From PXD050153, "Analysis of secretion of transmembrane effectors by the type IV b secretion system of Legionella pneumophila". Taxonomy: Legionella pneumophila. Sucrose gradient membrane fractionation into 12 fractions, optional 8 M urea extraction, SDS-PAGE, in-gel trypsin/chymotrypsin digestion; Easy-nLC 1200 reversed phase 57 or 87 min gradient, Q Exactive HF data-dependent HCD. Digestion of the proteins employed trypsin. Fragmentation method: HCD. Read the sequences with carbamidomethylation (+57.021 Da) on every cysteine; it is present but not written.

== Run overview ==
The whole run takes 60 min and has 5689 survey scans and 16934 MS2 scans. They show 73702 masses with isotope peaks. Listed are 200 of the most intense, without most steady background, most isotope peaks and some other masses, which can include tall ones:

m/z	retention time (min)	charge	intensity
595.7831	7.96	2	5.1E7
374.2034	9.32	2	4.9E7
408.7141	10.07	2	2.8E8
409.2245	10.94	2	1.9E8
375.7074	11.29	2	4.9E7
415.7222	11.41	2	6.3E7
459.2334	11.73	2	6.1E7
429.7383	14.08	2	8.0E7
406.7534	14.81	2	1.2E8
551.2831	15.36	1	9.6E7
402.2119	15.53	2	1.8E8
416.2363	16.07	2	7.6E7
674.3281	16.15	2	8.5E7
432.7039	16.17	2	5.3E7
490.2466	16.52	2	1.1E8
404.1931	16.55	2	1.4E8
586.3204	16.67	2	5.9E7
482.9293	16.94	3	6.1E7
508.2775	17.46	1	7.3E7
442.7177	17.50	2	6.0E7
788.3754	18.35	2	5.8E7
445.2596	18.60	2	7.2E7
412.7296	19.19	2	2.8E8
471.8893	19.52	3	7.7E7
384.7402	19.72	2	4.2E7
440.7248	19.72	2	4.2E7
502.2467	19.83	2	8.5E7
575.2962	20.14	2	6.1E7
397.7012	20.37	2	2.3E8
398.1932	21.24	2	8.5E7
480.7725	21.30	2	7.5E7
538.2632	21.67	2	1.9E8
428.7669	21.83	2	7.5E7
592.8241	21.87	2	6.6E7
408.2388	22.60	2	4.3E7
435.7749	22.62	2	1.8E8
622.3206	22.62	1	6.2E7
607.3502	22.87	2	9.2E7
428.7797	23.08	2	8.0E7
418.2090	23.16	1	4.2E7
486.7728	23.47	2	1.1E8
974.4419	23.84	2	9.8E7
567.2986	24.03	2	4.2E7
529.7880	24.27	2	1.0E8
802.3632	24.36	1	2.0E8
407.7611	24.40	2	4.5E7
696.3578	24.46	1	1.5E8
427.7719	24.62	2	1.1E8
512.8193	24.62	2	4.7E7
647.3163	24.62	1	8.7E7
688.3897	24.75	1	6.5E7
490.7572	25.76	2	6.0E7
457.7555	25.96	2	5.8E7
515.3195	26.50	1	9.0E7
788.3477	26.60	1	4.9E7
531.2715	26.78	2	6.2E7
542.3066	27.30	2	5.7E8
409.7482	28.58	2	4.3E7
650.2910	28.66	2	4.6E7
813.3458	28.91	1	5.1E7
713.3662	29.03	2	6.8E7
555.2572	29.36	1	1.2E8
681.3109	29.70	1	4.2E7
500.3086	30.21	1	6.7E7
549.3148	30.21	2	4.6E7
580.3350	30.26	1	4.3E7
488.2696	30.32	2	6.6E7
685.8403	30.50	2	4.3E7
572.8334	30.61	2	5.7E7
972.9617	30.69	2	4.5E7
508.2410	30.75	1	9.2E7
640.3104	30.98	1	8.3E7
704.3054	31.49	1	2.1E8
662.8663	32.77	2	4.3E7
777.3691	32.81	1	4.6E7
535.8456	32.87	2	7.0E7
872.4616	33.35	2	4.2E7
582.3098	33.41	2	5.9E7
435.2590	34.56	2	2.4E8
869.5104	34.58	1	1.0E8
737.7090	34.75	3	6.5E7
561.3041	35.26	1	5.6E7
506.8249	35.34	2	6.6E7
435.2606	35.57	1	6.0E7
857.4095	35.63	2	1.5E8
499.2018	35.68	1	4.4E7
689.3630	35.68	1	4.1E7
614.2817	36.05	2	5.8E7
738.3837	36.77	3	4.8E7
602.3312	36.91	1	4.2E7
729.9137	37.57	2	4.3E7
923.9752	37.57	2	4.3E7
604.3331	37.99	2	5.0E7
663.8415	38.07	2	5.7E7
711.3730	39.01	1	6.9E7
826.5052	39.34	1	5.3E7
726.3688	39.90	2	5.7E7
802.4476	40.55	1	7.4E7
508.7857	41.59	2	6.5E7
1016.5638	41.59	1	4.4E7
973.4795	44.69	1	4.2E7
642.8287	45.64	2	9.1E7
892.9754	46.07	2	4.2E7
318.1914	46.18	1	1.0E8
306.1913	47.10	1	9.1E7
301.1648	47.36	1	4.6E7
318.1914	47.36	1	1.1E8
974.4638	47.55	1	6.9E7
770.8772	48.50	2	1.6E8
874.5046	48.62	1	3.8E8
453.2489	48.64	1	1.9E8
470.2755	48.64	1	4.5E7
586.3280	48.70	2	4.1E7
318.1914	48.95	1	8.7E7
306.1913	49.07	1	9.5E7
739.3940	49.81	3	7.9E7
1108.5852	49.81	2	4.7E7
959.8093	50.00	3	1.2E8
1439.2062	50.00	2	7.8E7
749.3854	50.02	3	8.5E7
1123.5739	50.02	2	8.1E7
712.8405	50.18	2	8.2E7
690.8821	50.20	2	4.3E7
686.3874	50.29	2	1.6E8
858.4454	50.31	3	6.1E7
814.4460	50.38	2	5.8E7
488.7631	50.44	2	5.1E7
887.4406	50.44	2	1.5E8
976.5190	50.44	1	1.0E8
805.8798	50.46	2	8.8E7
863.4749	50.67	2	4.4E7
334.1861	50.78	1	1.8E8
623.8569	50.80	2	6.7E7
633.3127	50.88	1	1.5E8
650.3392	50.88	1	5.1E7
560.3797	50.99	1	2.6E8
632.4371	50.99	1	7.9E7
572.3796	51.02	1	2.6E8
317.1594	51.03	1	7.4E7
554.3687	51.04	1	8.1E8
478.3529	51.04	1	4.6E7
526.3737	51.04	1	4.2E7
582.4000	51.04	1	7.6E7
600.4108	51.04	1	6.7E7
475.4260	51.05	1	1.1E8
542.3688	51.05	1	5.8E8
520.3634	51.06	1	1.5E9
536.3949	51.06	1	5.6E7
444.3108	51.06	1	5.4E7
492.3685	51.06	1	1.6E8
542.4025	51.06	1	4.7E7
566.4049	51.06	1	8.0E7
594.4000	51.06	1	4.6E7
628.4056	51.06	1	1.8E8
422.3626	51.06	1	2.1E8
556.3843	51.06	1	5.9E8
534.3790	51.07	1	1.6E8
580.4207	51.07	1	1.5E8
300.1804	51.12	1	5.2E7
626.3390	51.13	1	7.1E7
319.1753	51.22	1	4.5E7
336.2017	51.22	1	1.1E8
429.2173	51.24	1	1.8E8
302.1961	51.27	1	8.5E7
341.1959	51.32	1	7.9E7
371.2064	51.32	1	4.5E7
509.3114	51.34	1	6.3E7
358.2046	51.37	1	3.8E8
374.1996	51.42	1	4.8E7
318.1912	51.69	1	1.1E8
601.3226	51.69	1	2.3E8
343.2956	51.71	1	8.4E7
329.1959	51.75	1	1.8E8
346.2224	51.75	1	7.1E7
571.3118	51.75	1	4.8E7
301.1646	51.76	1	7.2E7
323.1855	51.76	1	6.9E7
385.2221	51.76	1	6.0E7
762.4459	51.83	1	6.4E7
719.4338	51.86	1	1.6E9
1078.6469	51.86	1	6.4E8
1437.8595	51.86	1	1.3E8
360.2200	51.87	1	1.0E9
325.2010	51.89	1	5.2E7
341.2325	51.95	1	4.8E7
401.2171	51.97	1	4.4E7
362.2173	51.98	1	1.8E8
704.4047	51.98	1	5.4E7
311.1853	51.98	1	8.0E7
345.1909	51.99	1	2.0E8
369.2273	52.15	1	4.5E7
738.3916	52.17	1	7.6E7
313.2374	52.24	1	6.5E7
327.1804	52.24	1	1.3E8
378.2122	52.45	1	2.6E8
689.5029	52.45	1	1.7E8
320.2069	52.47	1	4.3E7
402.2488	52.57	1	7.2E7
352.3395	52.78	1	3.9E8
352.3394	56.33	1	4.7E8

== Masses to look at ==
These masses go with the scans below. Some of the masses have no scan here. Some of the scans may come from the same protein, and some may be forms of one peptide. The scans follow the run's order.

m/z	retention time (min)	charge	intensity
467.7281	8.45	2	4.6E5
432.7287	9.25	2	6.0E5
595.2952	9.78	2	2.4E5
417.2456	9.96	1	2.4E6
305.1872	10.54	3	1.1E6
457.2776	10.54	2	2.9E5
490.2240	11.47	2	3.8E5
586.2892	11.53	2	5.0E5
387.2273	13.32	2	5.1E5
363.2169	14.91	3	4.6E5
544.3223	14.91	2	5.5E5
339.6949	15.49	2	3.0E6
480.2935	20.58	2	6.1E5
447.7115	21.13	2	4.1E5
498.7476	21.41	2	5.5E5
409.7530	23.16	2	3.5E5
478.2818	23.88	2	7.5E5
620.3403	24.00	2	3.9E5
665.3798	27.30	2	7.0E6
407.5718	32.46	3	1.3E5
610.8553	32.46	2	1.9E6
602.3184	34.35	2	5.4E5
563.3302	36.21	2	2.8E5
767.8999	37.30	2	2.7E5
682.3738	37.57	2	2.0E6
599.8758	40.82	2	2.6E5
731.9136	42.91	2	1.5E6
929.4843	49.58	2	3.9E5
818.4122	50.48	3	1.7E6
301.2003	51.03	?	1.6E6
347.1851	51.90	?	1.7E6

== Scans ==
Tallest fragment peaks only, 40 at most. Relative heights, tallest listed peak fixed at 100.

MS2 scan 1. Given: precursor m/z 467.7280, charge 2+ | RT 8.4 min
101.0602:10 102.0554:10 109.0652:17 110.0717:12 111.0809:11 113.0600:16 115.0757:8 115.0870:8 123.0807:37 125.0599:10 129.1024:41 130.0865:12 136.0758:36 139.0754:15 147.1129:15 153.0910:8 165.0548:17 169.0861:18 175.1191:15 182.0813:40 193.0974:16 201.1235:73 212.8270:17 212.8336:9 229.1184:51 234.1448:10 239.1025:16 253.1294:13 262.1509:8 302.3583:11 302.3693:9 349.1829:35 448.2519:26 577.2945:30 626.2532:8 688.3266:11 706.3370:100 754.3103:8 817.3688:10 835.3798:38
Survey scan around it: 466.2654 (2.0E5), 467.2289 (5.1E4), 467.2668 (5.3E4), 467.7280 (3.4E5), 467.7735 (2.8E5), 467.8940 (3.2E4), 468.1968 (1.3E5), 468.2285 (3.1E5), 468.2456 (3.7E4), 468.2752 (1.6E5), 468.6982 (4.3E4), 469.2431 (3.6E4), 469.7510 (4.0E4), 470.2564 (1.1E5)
Putative peptide: VEEEVSSR (0.99)
Source protein: Trigger factor (tig, Q5ZUD8)
Identified fragments: [(102.0554, "E immonium"), (175.1191, "y1"), (201.1235, "a2"), (229.1184, "b2"), (262.1509, "y2"), (349.1829, "y3"), (448.2519, "y4"), (577.2945, "y5"), (688.3266, "y6-H2O"), (706.3370, "y6"), (817.3688, "y7-H2O"), (835.3798, "y7")]

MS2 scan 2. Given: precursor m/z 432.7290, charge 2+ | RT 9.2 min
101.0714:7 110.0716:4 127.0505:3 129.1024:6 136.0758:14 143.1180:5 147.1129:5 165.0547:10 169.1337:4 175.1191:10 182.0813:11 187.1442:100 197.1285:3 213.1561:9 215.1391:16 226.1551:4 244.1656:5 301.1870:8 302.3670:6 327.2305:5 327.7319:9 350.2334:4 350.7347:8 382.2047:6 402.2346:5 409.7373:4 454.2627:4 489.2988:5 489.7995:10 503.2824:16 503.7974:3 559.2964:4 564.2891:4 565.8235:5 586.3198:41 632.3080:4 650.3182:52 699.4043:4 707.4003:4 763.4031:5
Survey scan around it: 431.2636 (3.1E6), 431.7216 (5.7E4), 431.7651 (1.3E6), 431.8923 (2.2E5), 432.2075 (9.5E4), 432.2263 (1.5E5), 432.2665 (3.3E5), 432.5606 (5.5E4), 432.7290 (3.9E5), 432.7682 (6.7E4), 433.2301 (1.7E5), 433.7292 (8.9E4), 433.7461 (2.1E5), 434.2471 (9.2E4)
Putative peptide: TLM(ox)TTGPK (0.99)
Source protein: ABC transporter ATP-binding protein (cmpD, A0A131N1D7)
Identified fragments: [(129.1024, "y1-H2O"), (147.1129, "y1"), (187.1442, "a2"), (197.1285, "b2-H2O"), (215.1391, "b2"), (226.1551, "y2-H2O"), (244.1656, "y2"), (301.1870, "y3"), (382.2047, "y7++"), (402.2346, "y4"), (503.2824, "y5"), (586.3198, "y6-CH4SO"), (632.3080, "y6-H2O"), (650.3182, "y6"), (699.4043, "y7-CH4SO"), (763.4031, "y7")]

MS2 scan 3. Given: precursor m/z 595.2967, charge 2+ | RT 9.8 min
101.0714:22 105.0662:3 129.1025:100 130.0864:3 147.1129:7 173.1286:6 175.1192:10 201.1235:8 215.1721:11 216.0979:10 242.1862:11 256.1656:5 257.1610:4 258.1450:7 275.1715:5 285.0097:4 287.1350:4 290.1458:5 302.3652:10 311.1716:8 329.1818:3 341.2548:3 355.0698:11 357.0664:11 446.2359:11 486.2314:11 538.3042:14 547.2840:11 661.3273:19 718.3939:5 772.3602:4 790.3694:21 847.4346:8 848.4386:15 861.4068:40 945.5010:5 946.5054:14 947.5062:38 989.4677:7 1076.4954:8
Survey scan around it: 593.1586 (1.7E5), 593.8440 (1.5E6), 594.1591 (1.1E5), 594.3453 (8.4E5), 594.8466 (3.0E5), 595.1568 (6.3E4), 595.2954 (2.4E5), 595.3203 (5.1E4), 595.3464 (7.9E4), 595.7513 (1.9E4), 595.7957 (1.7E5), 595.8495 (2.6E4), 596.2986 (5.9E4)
Putative peptide: LSQAENTGVDR (0.99)
Source protein: AMP-binding protein (JBK99_15375, A0AAN5Q2X7)
Identified fragments: [(101.0714, "Q immonium"), (173.1286, "a2"), (175.1192, "y1"), (201.1235, "b2"), (258.1450, "int TGV"), (287.1350, "int SQA"), (290.1458, "y2"), (311.1716, "b3-H2O"), (329.1818, "b3"), (446.2359, "y4"), (486.2314, "y9-H2O++"), (547.2840, "y5"), (661.3273, "y6"), (772.3602, "y7-H2O"), (790.3694, "y7"), (861.4068, "y8"), (989.4677, "y9"), (1076.4954, "y10")]

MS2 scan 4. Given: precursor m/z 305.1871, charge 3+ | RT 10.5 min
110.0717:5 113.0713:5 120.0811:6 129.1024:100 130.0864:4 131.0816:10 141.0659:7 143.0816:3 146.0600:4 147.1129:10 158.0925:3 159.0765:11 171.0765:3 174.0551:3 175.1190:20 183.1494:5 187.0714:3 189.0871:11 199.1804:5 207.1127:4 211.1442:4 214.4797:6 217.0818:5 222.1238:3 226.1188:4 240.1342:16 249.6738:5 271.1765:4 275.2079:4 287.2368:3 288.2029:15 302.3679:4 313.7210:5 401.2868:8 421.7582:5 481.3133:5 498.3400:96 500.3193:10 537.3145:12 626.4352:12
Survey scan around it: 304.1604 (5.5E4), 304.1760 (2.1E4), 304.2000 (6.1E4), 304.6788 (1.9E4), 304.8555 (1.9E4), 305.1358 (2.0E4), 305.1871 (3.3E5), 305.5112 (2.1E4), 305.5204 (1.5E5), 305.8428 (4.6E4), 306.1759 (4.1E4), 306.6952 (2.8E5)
Putative peptide: ASEKPILR (0.99)
Source protein: Methyltransferase type 11 domain-containing protein (Q6BE92)
Identified fragments: [(131.0816, "a2"), (141.0659, "b2-H2O"), (158.0925, "y1-NH3"), (159.0765, "b2"), (175.1190, "y1"), (183.1494, "int PI-CO"), (189.0871, "int SE-CO"), (211.1442, "int PI"), (217.0818, "int SE"), (249.6738, "y4++"), (271.1765, "y2-NH3"), (288.2029, "y2"), (313.7210, "y5++"), (401.2868, "y3"), (421.7582, "y7++"), (481.3133, "y4-NH3"), (498.3400, "y4"), (626.4352, "y5")]

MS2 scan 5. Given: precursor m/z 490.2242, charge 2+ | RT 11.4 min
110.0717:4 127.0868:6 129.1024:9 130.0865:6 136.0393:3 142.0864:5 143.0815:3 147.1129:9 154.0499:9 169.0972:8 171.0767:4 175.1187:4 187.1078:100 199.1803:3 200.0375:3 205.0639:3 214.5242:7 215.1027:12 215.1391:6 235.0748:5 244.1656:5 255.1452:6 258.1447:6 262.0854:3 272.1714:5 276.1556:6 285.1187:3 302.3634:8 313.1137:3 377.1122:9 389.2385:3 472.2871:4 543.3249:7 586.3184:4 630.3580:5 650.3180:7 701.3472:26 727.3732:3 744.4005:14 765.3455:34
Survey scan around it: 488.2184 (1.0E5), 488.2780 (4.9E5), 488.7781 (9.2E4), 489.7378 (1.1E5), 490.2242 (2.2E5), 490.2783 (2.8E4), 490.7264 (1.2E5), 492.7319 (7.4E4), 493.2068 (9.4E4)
Putative peptide: DVDNM(ox)IEK (0.99)
Source protein: Trigger factor (tig, Q5ZUD8)
Identified fragments: [(129.1024, "y1-H2O"), (130.0865, "y1-NH3"), (147.1129, "y1"), (187.1078, "a2"), (215.1027, "b2"), (258.1447, "y2-H2O"), (262.0854, "int NM(ox)"), (276.1556, "y2"), (377.1122, "int DNM(ox)"), (389.2385, "y3"), (586.3184, "y5-CH4SO"), (650.3180, "y5"), (701.3472, "y6-CH4SO"), (765.3455, "y6")]

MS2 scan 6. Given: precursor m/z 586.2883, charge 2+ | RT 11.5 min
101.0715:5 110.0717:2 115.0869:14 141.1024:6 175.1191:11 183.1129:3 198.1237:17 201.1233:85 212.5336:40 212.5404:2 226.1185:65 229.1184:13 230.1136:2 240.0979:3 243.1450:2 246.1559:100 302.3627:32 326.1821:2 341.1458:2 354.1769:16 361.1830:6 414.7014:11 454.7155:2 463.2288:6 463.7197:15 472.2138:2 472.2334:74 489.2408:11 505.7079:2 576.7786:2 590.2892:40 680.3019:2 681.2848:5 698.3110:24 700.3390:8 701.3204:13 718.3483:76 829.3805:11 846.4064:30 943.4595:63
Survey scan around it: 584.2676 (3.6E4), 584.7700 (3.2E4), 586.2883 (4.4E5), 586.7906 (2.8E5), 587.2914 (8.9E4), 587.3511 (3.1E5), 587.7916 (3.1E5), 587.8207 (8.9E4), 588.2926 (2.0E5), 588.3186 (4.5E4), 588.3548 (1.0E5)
Putative peptide: DLPQQTQDAR (0.99)
Source protein: Outer membrane protein assembly factor BamC (NCTC12000_02457, A0A129F7K4)
Identified fragments: [(101.0715, "Q immonium"), (175.1191, "y1"), (198.1237, "int PQ-CO"), (201.1233, "a2"), (226.1185, "int PQ"), (229.1184, "b2"), (230.1136, "int QT"), (246.1559, "y2"), (354.1769, "int PQQ"), (361.1830, "y3"), (414.7014, "y7-H2O++"), (463.2288, "y8-H2O++"), (463.7197, "y8-NH3++"), (472.2138, "y4-NH3"), (472.2334, "y8++"), (489.2408, "y4"), (590.2892, "y5"), (698.3110, "int PQQTQD"), (700.3390, "y6-H2O"), (701.3204, "y6-NH3"), (718.3483, "y6"), (829.3805, "y7-NH3"), (846.4064, "y7"), (943.4595, "y8")]

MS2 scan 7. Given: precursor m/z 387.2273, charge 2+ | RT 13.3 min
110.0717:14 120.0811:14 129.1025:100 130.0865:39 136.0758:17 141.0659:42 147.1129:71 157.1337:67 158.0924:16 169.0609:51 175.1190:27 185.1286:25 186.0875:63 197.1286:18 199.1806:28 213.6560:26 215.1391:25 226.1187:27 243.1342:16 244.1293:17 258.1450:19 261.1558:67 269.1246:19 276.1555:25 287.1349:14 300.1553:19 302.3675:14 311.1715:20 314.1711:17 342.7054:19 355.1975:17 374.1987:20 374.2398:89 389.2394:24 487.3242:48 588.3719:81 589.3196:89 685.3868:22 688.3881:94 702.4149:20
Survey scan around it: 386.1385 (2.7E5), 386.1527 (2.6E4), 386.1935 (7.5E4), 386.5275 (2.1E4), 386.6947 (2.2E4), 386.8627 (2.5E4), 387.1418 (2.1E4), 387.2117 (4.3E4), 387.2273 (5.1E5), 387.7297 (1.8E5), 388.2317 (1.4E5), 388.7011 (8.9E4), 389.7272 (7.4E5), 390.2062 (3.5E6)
Putative peptide: ANTLLNK (0.90)
Source protein: Tol-Pal system protein TolQ (tolQ, A0A2S6ERX1)
Identified fragments: [(129.1025, "y1-H2O"), (130.0865, "y1-NH3"), (147.1129, "y1"), (158.0924, "a2"), (169.0609, "b2-NH3"), (186.0875, "b2"), (197.1286, "int TL-H2O"), (215.1391, "int TL"), (244.1293, "y2-NH3"), (261.1558, "y2"), (269.1246, "b3-H2O"), (287.1349, "b3"), (342.7054, "y6-H2O++"), (374.2398, "y3"), (487.3242, "y4"), (588.3719, "y5"), (685.3868, "y6-NH3"), (702.4149, "y6")]

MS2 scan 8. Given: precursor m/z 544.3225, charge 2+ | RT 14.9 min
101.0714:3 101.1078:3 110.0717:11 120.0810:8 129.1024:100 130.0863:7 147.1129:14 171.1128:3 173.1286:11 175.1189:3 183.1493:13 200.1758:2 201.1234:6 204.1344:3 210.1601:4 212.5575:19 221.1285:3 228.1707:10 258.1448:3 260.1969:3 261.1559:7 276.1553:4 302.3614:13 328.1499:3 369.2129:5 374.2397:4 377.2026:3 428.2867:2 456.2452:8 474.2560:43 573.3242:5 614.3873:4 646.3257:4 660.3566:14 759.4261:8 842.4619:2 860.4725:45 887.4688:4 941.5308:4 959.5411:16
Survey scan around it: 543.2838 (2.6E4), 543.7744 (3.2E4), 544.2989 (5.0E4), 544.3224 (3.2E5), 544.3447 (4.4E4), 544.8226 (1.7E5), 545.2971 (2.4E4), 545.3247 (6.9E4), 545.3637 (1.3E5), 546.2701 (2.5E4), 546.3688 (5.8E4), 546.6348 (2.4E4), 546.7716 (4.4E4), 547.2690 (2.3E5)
Putative peptide: KVTVSVPTEK (0.99)
Source protein: Trigger factor (tig, Q5ZUD8)
Identified fragments: [(101.1078, "a1"), (129.1024, "y1-H2O"), (130.0863, "y1-NH3"), (147.1129, "y1"), (173.1286, "int VT-CO"), (200.1758, "a2"), (201.1234, "int VT"), (210.1601, "b2-H2O"), (228.1707, "b2"), (258.1448, "y2-H2O"), (276.1553, "y2"), (328.1499, "int PTE"), (377.2026, "y3"), (428.2867, "b4"), (456.2452, "y4-H2O"), (474.2560, "y4"), (573.3242, "y5"), (614.3873, "b6"), (660.3566, "y6"), (759.4261, "y7"), (842.4619, "y8-H2O"), (860.4725, "y8"), (941.5308, "b9"), (959.5411, "y9")]

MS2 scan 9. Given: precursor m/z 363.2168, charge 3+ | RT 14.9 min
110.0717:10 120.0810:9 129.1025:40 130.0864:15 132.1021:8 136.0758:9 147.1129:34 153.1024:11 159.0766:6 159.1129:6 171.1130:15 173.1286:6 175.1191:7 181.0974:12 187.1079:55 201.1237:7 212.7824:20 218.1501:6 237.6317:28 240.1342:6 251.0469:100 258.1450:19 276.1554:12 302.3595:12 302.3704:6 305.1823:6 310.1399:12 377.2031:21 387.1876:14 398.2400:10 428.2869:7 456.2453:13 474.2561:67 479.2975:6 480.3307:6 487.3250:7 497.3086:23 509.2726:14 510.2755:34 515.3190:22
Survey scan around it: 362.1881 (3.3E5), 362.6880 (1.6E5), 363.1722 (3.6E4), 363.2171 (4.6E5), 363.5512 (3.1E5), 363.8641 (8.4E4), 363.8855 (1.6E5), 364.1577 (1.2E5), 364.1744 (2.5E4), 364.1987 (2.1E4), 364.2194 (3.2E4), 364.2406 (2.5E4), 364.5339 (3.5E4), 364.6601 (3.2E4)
Same neutral mass as scan 8, at another charge and at about the same time. Shared peaks include scan 8's b4, y1, y2, y3 and y4.
Putative peptide: KVTVSVPTEK (0.99)
Source protein: Trigger factor (tig, Q5ZUD8)
Identified fragments: [(129.1025, "y1-H2O"), (130.0864, "y1-NH3"), (147.1129, "y1"), (237.6317, "y4++"), (258.1450, "y2-H2O"), (276.1554, "y2"), (377.2031, "y3"), (428.2869, "b4"), (456.2453, "y4-H2O"), (474.2561, "y4"), (487.3250, "a5"), (497.3086, "b5-H2O"), (515.3190, "b5")]

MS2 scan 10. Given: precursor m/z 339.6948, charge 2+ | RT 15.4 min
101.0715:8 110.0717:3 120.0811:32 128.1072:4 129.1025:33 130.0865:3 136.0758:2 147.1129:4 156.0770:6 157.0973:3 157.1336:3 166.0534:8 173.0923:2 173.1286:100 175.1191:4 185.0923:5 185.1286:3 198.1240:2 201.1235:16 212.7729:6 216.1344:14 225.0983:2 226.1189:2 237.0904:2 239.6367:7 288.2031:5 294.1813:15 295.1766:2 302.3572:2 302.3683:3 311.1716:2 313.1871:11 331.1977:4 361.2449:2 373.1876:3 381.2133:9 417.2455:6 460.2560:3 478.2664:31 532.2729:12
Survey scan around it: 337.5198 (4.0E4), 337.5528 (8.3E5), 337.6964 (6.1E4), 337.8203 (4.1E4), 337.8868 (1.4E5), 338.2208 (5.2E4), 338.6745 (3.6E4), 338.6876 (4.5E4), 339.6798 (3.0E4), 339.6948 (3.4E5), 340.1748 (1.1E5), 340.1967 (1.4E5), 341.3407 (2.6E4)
Putative peptide: unidentified

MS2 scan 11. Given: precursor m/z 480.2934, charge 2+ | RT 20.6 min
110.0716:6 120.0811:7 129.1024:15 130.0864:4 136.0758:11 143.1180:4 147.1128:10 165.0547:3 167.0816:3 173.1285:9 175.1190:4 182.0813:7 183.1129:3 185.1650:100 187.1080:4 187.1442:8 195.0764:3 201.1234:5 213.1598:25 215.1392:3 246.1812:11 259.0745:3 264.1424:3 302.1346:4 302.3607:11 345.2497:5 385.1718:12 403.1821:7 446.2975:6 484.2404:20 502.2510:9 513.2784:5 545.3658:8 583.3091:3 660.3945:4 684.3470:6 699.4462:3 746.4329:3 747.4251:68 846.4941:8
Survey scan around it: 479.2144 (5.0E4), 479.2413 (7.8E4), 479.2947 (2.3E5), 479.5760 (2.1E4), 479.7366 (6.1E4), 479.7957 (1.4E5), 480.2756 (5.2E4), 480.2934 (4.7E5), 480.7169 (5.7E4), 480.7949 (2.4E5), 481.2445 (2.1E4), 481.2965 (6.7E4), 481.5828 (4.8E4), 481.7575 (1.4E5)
Putative peptide: LVSDVTVVK (0.99)
Source protein: Cation:proton antiporter (I8Y58_001687, A0AAN5KU91)
Identified fragments: [(129.1024, "y1-H2O"), (130.0864, "y1-NH3"), (147.1128, "y1"), (173.1285, "int VT-CO"), (183.1129, "int VT-H2O"), (185.1650, "a2"), (187.1080, "int VS"), (201.1234, "int VT"), (213.1598, "b2"), (215.1392, "y4-NH3++"), (246.1812, "y2"), (302.1346, "int VSD"), (345.2497, "y3"), (403.1821, "int SDVT"), (446.2975, "y4"), (545.3658, "y5"), (660.3945, "y6"), (747.4251, "y7"), (846.4941, "y8")]

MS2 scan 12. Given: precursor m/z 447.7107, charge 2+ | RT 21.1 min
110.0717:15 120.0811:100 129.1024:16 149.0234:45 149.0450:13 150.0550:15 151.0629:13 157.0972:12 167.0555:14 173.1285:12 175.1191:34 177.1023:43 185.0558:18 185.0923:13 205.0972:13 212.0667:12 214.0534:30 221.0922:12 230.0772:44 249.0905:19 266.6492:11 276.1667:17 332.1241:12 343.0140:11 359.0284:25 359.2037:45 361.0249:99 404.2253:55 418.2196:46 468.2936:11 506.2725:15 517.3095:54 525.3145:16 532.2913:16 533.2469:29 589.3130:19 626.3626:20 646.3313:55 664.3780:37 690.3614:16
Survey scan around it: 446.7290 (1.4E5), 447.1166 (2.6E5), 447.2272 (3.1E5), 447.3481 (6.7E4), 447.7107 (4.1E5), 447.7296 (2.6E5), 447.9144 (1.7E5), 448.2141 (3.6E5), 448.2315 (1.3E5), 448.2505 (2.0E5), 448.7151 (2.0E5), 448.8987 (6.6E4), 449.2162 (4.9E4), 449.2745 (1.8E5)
Putative peptide: TM(ox)IDWGR (0.99)
Source protein: ABC transporter ATP-binding protein (cmpD, A0A131N1D7)
Identified fragments: [(175.1191, "y1"), (185.0923, "b2-CH4SO"), (249.0905, "b2"), (418.2196, "y3"), (533.2469, "y4"), (646.3313, "y5")]

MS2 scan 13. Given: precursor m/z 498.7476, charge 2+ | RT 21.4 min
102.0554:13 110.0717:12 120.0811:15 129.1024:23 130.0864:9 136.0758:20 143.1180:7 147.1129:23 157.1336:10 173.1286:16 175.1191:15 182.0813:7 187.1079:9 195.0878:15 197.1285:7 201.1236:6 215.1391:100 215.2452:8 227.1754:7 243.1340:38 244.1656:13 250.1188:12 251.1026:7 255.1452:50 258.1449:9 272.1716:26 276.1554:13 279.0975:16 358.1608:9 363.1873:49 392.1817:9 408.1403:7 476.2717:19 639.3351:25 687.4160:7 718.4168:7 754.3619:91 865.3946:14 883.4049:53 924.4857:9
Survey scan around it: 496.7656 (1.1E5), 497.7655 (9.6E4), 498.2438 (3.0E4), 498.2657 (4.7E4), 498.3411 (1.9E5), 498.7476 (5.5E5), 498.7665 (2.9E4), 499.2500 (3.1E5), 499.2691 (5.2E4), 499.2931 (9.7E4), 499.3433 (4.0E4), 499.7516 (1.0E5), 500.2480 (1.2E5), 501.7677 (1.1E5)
Putative peptide: LEDYLSEK (0.99)
Source protein: ABC transporter ATP-binding protein (cmpD, A0A131N1D7)
Identified fragments: [(102.0554, "E immonium"), (129.1024, "y1-H2O"), (130.0864, "y1-NH3"), (136.0758, "Y immonium"), (147.1129, "y1"), (173.1286, "int LS-CO"), (201.1236, "int LS"), (215.1391, "a2"), (243.1340, "b2"), (251.1026, "int DY-CO"), (258.1449, "y2-H2O"), (276.1554, "y2"), (279.0975, "int DY"), (358.1608, "b3"), (363.1873, "y3"), (392.1817, "int DYL"), (408.1403, "int EDY"), (476.2717, "y4"), (639.3351, "y5"), (754.3619, "y6"), (865.3946, "y7-H2O"), (883.4049, "y7")]

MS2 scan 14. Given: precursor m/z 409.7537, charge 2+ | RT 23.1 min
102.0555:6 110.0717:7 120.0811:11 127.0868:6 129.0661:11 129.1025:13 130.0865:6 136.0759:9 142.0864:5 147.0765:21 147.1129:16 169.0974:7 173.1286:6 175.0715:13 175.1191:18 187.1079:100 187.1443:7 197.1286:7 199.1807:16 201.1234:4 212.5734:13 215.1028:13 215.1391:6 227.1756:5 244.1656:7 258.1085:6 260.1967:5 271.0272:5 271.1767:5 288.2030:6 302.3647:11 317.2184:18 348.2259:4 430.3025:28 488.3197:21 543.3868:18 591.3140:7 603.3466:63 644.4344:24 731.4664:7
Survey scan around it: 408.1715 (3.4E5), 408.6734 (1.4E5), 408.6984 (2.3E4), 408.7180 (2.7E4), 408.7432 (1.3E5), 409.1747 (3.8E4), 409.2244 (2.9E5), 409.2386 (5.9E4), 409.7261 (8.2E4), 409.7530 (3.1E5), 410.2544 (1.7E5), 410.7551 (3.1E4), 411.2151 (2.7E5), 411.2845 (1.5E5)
Putative peptide: SSTIIGLK (0.99)
Source protein: Cation:proton antiporter (I8Y58_001687, A0AAN5KU91)
Identified fragments: [(129.1025, "y1-H2O"), (130.0865, "y1-NH3"), (147.0765, "a2"), (147.1129, "y1"), (175.0715, "b2"), (258.1085, "b3-H2O"), (260.1967, "y2"), (317.2184, "y3"), (430.3025, "y4"), (543.3868, "y5"), (644.4344, "y6"), (731.4664, "y7")]

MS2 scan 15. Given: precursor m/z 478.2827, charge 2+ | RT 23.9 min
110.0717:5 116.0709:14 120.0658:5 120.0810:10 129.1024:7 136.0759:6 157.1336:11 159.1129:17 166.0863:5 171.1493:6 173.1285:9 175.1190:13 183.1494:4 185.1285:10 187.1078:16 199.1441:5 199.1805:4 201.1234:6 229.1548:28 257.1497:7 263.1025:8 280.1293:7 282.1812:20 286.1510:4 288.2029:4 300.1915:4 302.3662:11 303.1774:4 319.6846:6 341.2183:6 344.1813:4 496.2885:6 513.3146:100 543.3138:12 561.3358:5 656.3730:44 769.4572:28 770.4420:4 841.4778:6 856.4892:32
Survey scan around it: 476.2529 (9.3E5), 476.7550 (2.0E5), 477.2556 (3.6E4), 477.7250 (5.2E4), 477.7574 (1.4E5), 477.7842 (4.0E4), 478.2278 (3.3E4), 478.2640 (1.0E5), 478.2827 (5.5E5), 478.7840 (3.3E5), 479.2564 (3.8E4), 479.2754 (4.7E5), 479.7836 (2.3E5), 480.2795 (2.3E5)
Putative peptide: VSIE(me)PIQR (0.90)
Source protein: Tol-Pal system protein TolQ (tolQ, A0A2S6ERX1)
Identified fragments: [(159.1129, "a2"), (173.1285, "int SI-CO"), (175.1190, "y1"), (187.1078, "b2"), (201.1234, "int SI"), (229.1548, "int IE(me)-CO"), (257.1497, "int IE(me)"), (282.1812, "b3-H2O"), (286.1510, "y2-NH3"), (300.1915, "b3"), (303.1774, "y2"), (319.6846, "y5-H2O++"), (344.1813, "int SIE(me)"), (496.2885, "y4-NH3"), (513.3146, "y4"), (656.3730, "y5"), (769.4572, "y6"), (856.4892, "y7")]

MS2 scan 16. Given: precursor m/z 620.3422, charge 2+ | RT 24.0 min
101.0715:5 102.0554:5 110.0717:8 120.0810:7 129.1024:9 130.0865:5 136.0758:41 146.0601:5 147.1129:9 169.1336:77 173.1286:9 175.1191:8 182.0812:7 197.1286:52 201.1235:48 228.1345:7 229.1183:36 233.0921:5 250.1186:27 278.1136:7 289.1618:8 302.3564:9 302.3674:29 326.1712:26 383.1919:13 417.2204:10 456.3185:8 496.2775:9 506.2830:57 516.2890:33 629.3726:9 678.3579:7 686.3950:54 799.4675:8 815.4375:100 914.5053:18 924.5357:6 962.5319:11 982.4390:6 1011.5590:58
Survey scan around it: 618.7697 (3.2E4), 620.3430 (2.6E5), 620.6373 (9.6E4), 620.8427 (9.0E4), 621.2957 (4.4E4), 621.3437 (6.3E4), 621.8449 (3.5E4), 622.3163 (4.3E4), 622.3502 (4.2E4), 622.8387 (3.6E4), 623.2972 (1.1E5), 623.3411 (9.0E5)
Putative peptide: VEPVEGIVQGGR (0.99)
Source protein: AMP-binding protein (JBK99_15375, A0AAN5Q2X7)
Identified fragments: [(101.0715, "Q immonium"), (102.0554, "E immonium"), (169.1336, "int PV-CO"), (175.1191, "y1"), (197.1286, "int PV"), (201.1235, "a2"), (228.1345, "int VQ"), (229.1183, "b2"), (289.1618, "y3"), (326.1712, "b3"), (383.1919, "int PVEG"), (417.2204, "y4"), (496.2775, "int PVEGI"), (506.2830, "y10++"), (516.2890, "y5"), (629.3726, "y6"), (686.3950, "y7"), (815.4375, "y8"), (914.5053, "y9"), (1011.5590, "y10")]

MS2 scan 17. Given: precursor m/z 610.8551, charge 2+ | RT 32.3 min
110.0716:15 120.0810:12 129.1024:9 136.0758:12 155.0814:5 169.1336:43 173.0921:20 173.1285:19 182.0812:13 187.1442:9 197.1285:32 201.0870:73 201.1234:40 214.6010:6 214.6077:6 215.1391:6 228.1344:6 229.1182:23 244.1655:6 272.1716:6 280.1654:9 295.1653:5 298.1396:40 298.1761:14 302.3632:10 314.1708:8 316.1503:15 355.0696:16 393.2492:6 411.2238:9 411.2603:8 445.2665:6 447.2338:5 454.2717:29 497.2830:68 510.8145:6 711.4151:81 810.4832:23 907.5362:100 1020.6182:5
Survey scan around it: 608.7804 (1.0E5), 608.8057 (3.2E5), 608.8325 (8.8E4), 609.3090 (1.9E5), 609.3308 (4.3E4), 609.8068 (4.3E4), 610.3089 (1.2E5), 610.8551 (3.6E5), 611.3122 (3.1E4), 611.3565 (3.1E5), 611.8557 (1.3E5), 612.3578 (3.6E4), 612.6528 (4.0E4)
Putative peptide: AELPVTLPQPR (0.99)
Source protein: ABC transporter ATP-binding protein (cmpD, A0A131N1D7)
Identified fragments: [(169.1336, "int PV-CO"), (173.0921, "a2"), (173.1285, "int VT-CO"), (187.1442, "int TL-CO"), (197.1285, "int PV"), (201.0870, "b2"), (201.1234, "int VT"), (215.1391, "int TL"), (272.1716, "y2"), (280.1654, "int PVT-H2O"), (298.1761, "int PVT"), (314.1708, "b3"), (411.2238, "b4"), (411.2603, "int LPVT"), (445.2665, "y8-H2O++"), (454.2717, "y8++"), (497.2830, "y4"), (510.8145, "y9++"), (711.4151, "y6"), (810.4832, "y7"), (907.5362, "y8"), (1020.6182, "y9")]

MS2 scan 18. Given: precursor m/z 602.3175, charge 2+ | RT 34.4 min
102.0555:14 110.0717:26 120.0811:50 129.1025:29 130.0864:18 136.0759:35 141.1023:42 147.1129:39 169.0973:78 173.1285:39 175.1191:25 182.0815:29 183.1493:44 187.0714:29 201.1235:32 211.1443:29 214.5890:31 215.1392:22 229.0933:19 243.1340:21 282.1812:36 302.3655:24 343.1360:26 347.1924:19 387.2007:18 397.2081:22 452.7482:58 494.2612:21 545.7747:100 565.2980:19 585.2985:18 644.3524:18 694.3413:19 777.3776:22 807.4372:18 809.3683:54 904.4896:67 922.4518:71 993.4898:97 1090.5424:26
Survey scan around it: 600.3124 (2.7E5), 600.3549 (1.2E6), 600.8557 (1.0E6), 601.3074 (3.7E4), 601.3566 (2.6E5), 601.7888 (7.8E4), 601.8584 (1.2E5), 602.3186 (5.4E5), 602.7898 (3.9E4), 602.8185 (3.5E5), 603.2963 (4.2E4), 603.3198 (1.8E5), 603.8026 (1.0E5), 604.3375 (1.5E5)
Putative peptide: LPALDEAFAEK (0.99)
Source protein: Trigger factor (tig, Q5ZUD8)
Identified fragments: [(102.0555, "E immonium"), (120.0811, "F immonium"), (129.1025, "y1-H2O"), (130.0864, "y1-NH3"), (141.1023, "int PA-CO"), (147.1129, "y1"), (169.0973, "int PA"), (183.1493, "a2"), (211.1443, "b2"), (282.1812, "b3"), (347.1924, "y3"), (397.2081, "int PALD"), (494.2612, "y4"), (545.7747, "y10++"), (565.2980, "y5"), (694.3413, "y6"), (809.3683, "y7"), (922.4518, "y8"), (993.4898, "y9"), (1090.5424, "y10")]

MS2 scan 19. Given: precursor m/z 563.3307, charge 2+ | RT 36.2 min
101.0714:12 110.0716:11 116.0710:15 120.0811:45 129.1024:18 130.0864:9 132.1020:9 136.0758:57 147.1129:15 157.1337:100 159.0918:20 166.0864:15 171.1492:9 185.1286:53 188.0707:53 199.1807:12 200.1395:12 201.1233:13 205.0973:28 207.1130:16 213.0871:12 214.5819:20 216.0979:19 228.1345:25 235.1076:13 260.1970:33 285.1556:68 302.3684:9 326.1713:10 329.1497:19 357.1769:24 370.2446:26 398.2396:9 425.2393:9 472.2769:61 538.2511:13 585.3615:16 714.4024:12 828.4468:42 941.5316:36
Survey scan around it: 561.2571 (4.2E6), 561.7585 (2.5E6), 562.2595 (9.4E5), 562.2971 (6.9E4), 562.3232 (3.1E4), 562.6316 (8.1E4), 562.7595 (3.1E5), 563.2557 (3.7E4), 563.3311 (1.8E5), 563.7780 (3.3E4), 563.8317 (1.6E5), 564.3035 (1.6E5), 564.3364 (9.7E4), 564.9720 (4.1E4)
Putative peptide: AILNELPDIK (0.99)
Source protein: DUF1016 domain-containing protein (JBJ86_15445, A0AAN5T2Y8)
Identified fragments: [(129.1024, "y1-H2O"), (130.0864, "y1-NH3"), (147.1129, "y1"), (157.1337, "a2"), (185.1286, "b2"), (260.1970, "y2"), (326.1713, "int LPD"), (357.1769, "int LNE"), (472.2769, "y4"), (585.3615, "y5"), (714.4024, "y6"), (828.4468, "y7"), (941.5316, "y8")]

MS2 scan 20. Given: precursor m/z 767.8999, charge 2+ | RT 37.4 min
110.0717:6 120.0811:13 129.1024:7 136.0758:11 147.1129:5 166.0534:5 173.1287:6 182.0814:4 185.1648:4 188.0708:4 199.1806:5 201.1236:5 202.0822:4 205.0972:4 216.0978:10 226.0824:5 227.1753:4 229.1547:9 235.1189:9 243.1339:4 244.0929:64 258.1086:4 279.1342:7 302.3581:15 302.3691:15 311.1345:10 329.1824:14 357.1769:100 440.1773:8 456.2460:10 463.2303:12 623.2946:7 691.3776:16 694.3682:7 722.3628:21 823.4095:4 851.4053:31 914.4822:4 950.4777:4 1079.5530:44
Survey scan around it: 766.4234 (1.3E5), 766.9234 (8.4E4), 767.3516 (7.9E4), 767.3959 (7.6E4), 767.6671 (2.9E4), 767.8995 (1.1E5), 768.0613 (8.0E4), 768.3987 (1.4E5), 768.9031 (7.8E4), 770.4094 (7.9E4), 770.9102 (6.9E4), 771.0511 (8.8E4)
Putative peptide: NELVPAGYPHVEPL (0.70) / something else (0.30)
Source protein: Trigger factor (tig, Q5ZUD8), if the peptide is right
Identified fragments: [(110.0717, "H immonium"), (136.0758, "Y immonium"), (216.0978, "a2"), (226.0824, "b2-H2O"), (229.1547, "y2"), (235.1189, "int PH"), (243.1339, "int EL"), (244.0929, "b2"), (329.1824, "a3"), (357.1769, "b3"), (456.2460, "b4"), (463.2303, "int PHVE"), (623.2946, "int PAGYPH"), (691.3776, "y6"), (1079.5530, "y10")]

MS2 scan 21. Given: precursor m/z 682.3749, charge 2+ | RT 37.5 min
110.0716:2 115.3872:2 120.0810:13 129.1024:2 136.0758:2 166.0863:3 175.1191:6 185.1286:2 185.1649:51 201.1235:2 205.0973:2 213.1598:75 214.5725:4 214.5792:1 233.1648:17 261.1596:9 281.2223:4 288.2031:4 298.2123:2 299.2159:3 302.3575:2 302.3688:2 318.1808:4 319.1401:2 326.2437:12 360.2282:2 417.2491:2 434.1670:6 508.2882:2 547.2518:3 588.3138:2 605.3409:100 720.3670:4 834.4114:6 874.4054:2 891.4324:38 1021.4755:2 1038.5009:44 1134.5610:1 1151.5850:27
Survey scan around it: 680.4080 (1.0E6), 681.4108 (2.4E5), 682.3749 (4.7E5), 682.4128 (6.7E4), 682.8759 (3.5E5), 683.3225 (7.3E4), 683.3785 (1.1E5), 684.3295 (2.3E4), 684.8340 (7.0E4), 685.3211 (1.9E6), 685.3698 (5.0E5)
Putative peptide: IVIFGNDPGYIR (0.99)
Source protein: ABC transporter ATP-binding protein (cmpD, A0A131N1D7)
Identified fragments: [(120.0810, "F immonium"), (136.0758, "Y immonium"), (175.1191, "y1"), (185.1649, "a2"), (205.0973, "int FG"), (213.1598, "b2"), (233.1648, "int IF-CO"), (261.1596, "int IF"), (288.2031, "y2"), (318.1808, "int IFG"), (319.1401, "int FGN"), (326.2437, "b3"), (360.2282, "int VIF"), (417.2491, "int VIFG"), (434.1670, "int FGND"), (508.2882, "y4"), (588.3138, "y5-NH3"), (605.3409, "y5"), (720.3670, "y6"), (834.4114, "y7"), (874.4054, "y8-NH3"), (891.4324, "y8"), (1021.4755, "y9-NH3"), (1038.5009, "y9"), (1134.5610, "y10-NH3"), (1151.5850, "y10")]

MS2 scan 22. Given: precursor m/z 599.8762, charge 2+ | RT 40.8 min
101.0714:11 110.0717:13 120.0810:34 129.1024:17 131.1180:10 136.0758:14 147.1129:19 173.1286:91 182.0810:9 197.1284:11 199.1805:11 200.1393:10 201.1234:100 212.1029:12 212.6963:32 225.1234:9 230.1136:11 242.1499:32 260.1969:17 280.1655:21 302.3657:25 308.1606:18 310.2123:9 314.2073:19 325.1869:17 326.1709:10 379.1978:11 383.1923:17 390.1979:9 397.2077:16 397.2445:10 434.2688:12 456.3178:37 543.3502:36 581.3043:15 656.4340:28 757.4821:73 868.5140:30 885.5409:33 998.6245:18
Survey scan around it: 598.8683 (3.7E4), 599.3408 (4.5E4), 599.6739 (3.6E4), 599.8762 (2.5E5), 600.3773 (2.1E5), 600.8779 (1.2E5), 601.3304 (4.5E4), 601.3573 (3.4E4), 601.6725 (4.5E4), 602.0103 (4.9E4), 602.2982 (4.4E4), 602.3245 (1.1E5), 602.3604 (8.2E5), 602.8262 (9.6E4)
Putative peptide: SLLQTISPVLK (0.99)
Source protein: Inositol-1-monophosphatase (C3928_08785, A0A2S6EYC7)
Identified fragments: [(101.0714, "Q immonium"), (129.1024, "y1-H2O"), (147.1129, "y1"), (173.1286, "a2"), (197.1284, "int PV"), (201.1234, "b2"), (212.1029, "int QT-H2O"), (230.1136, "int QT"), (242.1499, "int LQ"), (260.1969, "y2"), (310.2123, "int PVL"), (314.2073, "b3"), (397.2445, "int ISPV"), (434.2688, "y8-H2O++"), (456.3178, "y4"), (543.3502, "y5"), (656.4340, "y6"), (757.4821, "y7"), (868.5140, "y8-NH3"), (885.5409, "y8"), (998.6245, "y9")]

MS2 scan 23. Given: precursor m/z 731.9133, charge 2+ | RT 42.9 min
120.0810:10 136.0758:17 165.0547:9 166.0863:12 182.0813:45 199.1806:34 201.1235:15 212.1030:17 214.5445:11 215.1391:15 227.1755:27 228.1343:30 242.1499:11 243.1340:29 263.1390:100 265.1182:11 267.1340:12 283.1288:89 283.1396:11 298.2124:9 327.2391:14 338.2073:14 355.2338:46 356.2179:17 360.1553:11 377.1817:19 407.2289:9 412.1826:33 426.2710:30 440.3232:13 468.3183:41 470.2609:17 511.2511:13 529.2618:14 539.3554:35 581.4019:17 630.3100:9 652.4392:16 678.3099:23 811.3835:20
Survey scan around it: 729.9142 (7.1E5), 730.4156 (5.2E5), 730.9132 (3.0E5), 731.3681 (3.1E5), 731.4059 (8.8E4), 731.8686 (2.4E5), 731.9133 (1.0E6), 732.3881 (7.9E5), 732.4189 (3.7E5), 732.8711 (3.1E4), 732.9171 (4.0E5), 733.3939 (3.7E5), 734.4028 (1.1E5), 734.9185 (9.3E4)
Putative peptide: IIAGLIAPSSGTVTY (0.99)
Source protein: ABC transporter ATP-binding protein (cmpD, A0A131N1D7)
Identified fragments: [(136.0758, "Y immonium"), (182.0813, "y1"), (199.1806, "a2"), (201.1235, "int TV"), (227.1755, "b2"), (242.1499, "int IAG"), (265.1182, "y2-H2O"), (283.1288, "y2"), (298.2124, "b3"), (327.2391, "a4"), (355.2338, "b4"), (440.3232, "a5"), (468.3183, "b5"), (529.2618, "int PSSGTV"), (581.4019, "b6"), (652.4392, "b7"), (811.3835, "y8")]

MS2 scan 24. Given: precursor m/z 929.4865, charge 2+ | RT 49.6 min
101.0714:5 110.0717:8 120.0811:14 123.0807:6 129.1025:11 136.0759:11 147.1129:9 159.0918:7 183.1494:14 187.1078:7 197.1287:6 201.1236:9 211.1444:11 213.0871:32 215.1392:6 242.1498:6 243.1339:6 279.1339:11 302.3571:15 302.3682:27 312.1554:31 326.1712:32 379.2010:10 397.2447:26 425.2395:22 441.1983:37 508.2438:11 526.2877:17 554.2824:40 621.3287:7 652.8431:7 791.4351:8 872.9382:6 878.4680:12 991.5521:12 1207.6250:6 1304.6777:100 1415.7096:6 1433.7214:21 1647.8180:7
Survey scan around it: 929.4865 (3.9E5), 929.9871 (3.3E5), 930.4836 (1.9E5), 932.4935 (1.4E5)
Putative peptide: LPDVEPSELSGLIETMK (0.90)
Source protein: ABC transporter ATP-binding protein (cmpD, A0A131N1D7)
Identified fragments: [(129.1025, "y1-H2O"), (147.1129, "y1"), (183.1494, "a2"), (201.1236, "int LS"), (211.1444, "b2"), (213.0871, "int PD"), (215.1392, "int EL-CO"), (243.1339, "int EL"), (312.1554, "int PDV"), (326.1712, "b3"), (379.2010, "y3"), (397.2447, "a4"), (425.2395, "b4"), (441.1983, "int PDVE"), (508.2438, "y4"), (526.2877, "a5"), (554.2824, "b5"), (621.3287, "y5"), (652.8431, "y12++"), (791.4351, "y7"), (872.9382, "y16++"), (878.4680, "y8"), (991.5521, "y9"), (1207.6250, "y11"), (1304.6777, "y12"), (1415.7096, "y13-H2O"), (1433.7214, "y13"), (1647.8180, "y15")]

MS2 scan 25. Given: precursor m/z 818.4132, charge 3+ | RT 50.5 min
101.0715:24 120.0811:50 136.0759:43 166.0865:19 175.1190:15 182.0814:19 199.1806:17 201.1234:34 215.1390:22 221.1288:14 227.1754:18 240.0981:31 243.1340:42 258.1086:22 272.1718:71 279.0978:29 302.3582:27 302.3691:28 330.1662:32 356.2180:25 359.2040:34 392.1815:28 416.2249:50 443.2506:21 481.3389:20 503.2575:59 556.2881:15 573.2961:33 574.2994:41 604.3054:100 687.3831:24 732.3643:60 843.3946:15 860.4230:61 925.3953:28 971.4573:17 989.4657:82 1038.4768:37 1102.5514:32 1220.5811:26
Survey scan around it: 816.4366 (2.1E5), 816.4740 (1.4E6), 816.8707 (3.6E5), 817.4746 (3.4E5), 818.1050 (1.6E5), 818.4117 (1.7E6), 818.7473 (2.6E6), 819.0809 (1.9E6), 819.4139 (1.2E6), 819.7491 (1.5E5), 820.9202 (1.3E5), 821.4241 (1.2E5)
Putative peptide: YDLFQEELISLIEQQTSGSPR (0.99)
Source protein: Tol-Pal system protein TolQ (tolQ, A0A2S6ERX1)
Identified fragments: [(101.0715, "Q immonium"), (120.0811, "F immonium"), (136.0759, "Y immonium"), (175.1190, "y1"), (199.1806, "int LI-CO"), (201.1234, "int IS"), (215.1390, "int EL-CO"), (227.1754, "int LI"), (240.0981, "int QE-H2O"), (243.1340, "int EL"), (258.1086, "int QE"), (272.1718, "y2"), (279.0978, "b2"), (356.2180, "int ELI"), (359.2040, "y3"), (392.1815, "b3"), (416.2249, "y4"), (443.2506, "int ELIS"), (503.2575, "y5"), (604.3054, "y6"), (732.3643, "y7"), (843.3946, "y8-NH3"), (860.4230, "y8"), (925.3953, "b7"), (971.4573, "y9-H2O"), (989.4657, "y9"), (1038.4768, "b8"), (1102.5514, "y10"), (1220.5811, "b10-H2O")]

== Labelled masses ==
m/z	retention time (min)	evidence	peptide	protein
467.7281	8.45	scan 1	VEEEVSSR	tig
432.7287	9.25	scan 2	TLM(ox)TTGPK	cmpD
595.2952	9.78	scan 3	LSQAENTGVDR	AMP-binding protein (A0AAN5Q2X7)
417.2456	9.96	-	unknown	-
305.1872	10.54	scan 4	ASEKPILR	Methyltransferase type 11 domain-containing protein (Q6BE92)
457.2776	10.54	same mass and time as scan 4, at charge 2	ASEKPILR	Methyltransferase type 11 domain-containing protein (Q6BE92)
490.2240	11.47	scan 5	DVDNM(ox)IEK	tig
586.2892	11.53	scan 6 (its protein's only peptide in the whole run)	DLPQQTQDAR	Outer membrane protein assembly factor BamC (A0A129F7K4) (rests on one peptide)
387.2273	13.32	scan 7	ANTLLNK	tolQ
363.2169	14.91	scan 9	KVTVSVPTEK	tig
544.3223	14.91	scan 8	KVTVSVPTEK	tig
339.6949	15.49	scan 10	unknown	-
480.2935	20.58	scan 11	LVSDVTVVK	Cation:proton antiporter (A0AAN5KU91)
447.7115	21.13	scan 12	TM(ox)IDWGR	cmpD
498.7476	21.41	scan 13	LEDYLSEK	cmpD
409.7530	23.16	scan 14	SSTIIGLK	Cation:proton antiporter (A0AAN5KU91)
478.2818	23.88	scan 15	VSIE(me)PIQR	tolQ
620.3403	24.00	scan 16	VEPVEGIVQGGR	AMP-binding protein (A0AAN5Q2X7)
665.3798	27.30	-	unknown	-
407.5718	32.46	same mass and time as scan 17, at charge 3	AELPVTLPQPR	cmpD
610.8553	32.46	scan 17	AELPVTLPQPR	cmpD
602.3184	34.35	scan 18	LPALDEAFAEK	tig
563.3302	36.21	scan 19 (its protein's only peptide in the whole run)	AILNELPDIK	DUF1016 domain-containing protein (A0AAN5T2Y8) (rests on one peptide)
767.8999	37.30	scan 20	NELVPAGYPHVEPL (uncertain)	tig, if the peptide is right
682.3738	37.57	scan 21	IVIFGNDPGYIR	cmpD
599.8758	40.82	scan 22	SLLQTISPVLK	Inositol-1-monophosphatase (A0A2S6EYC7)
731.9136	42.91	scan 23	IIAGLIAPSSGTVTY	cmpD
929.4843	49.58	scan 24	LPDVEPSELSGLIETMK	cmpD
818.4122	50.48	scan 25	YDLFQEELISLIEQQTSGSPR	tolQ
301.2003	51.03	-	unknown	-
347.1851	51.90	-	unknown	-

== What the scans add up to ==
- Scans 1, 5, 8, 9 and 18: 4 peptides of Trigger factor (tig, Q5ZUD8). These scans cover residues 14-31, 136-143 and 245-255 of its 443 residues. Scan 20 may belong here too.
- Scans 2, 12, 13, 17, 21, 23 and 24: 7 peptides of ABC transporter ATP-binding protein (cmpD, A0A131N1D7). These scans cover residues 55-69, 211-233, 249-256, 274-290, 388-395 and 403-409 of its 432 residues.
- Scans 3 and 16: 2 peptides of AMP-binding protein (JBK99_15375, A0AAN5Q2X7). These scans cover residues 186-196 and 565-576 of its 733 residues.
- Scans 7, 15 and 25: 3 peptides of Tol-Pal system protein TolQ (tolQ, A0A2S6ERX1). These scans cover residues 105-112 and 201-228 of its 229 residues.
- Scans 11 and 14: 2 peptides of Cation:proton antiporter (I8Y58_001687, A0AAN5KU91). These scans cover residues 49-57 and 126-133 of its 390 residues.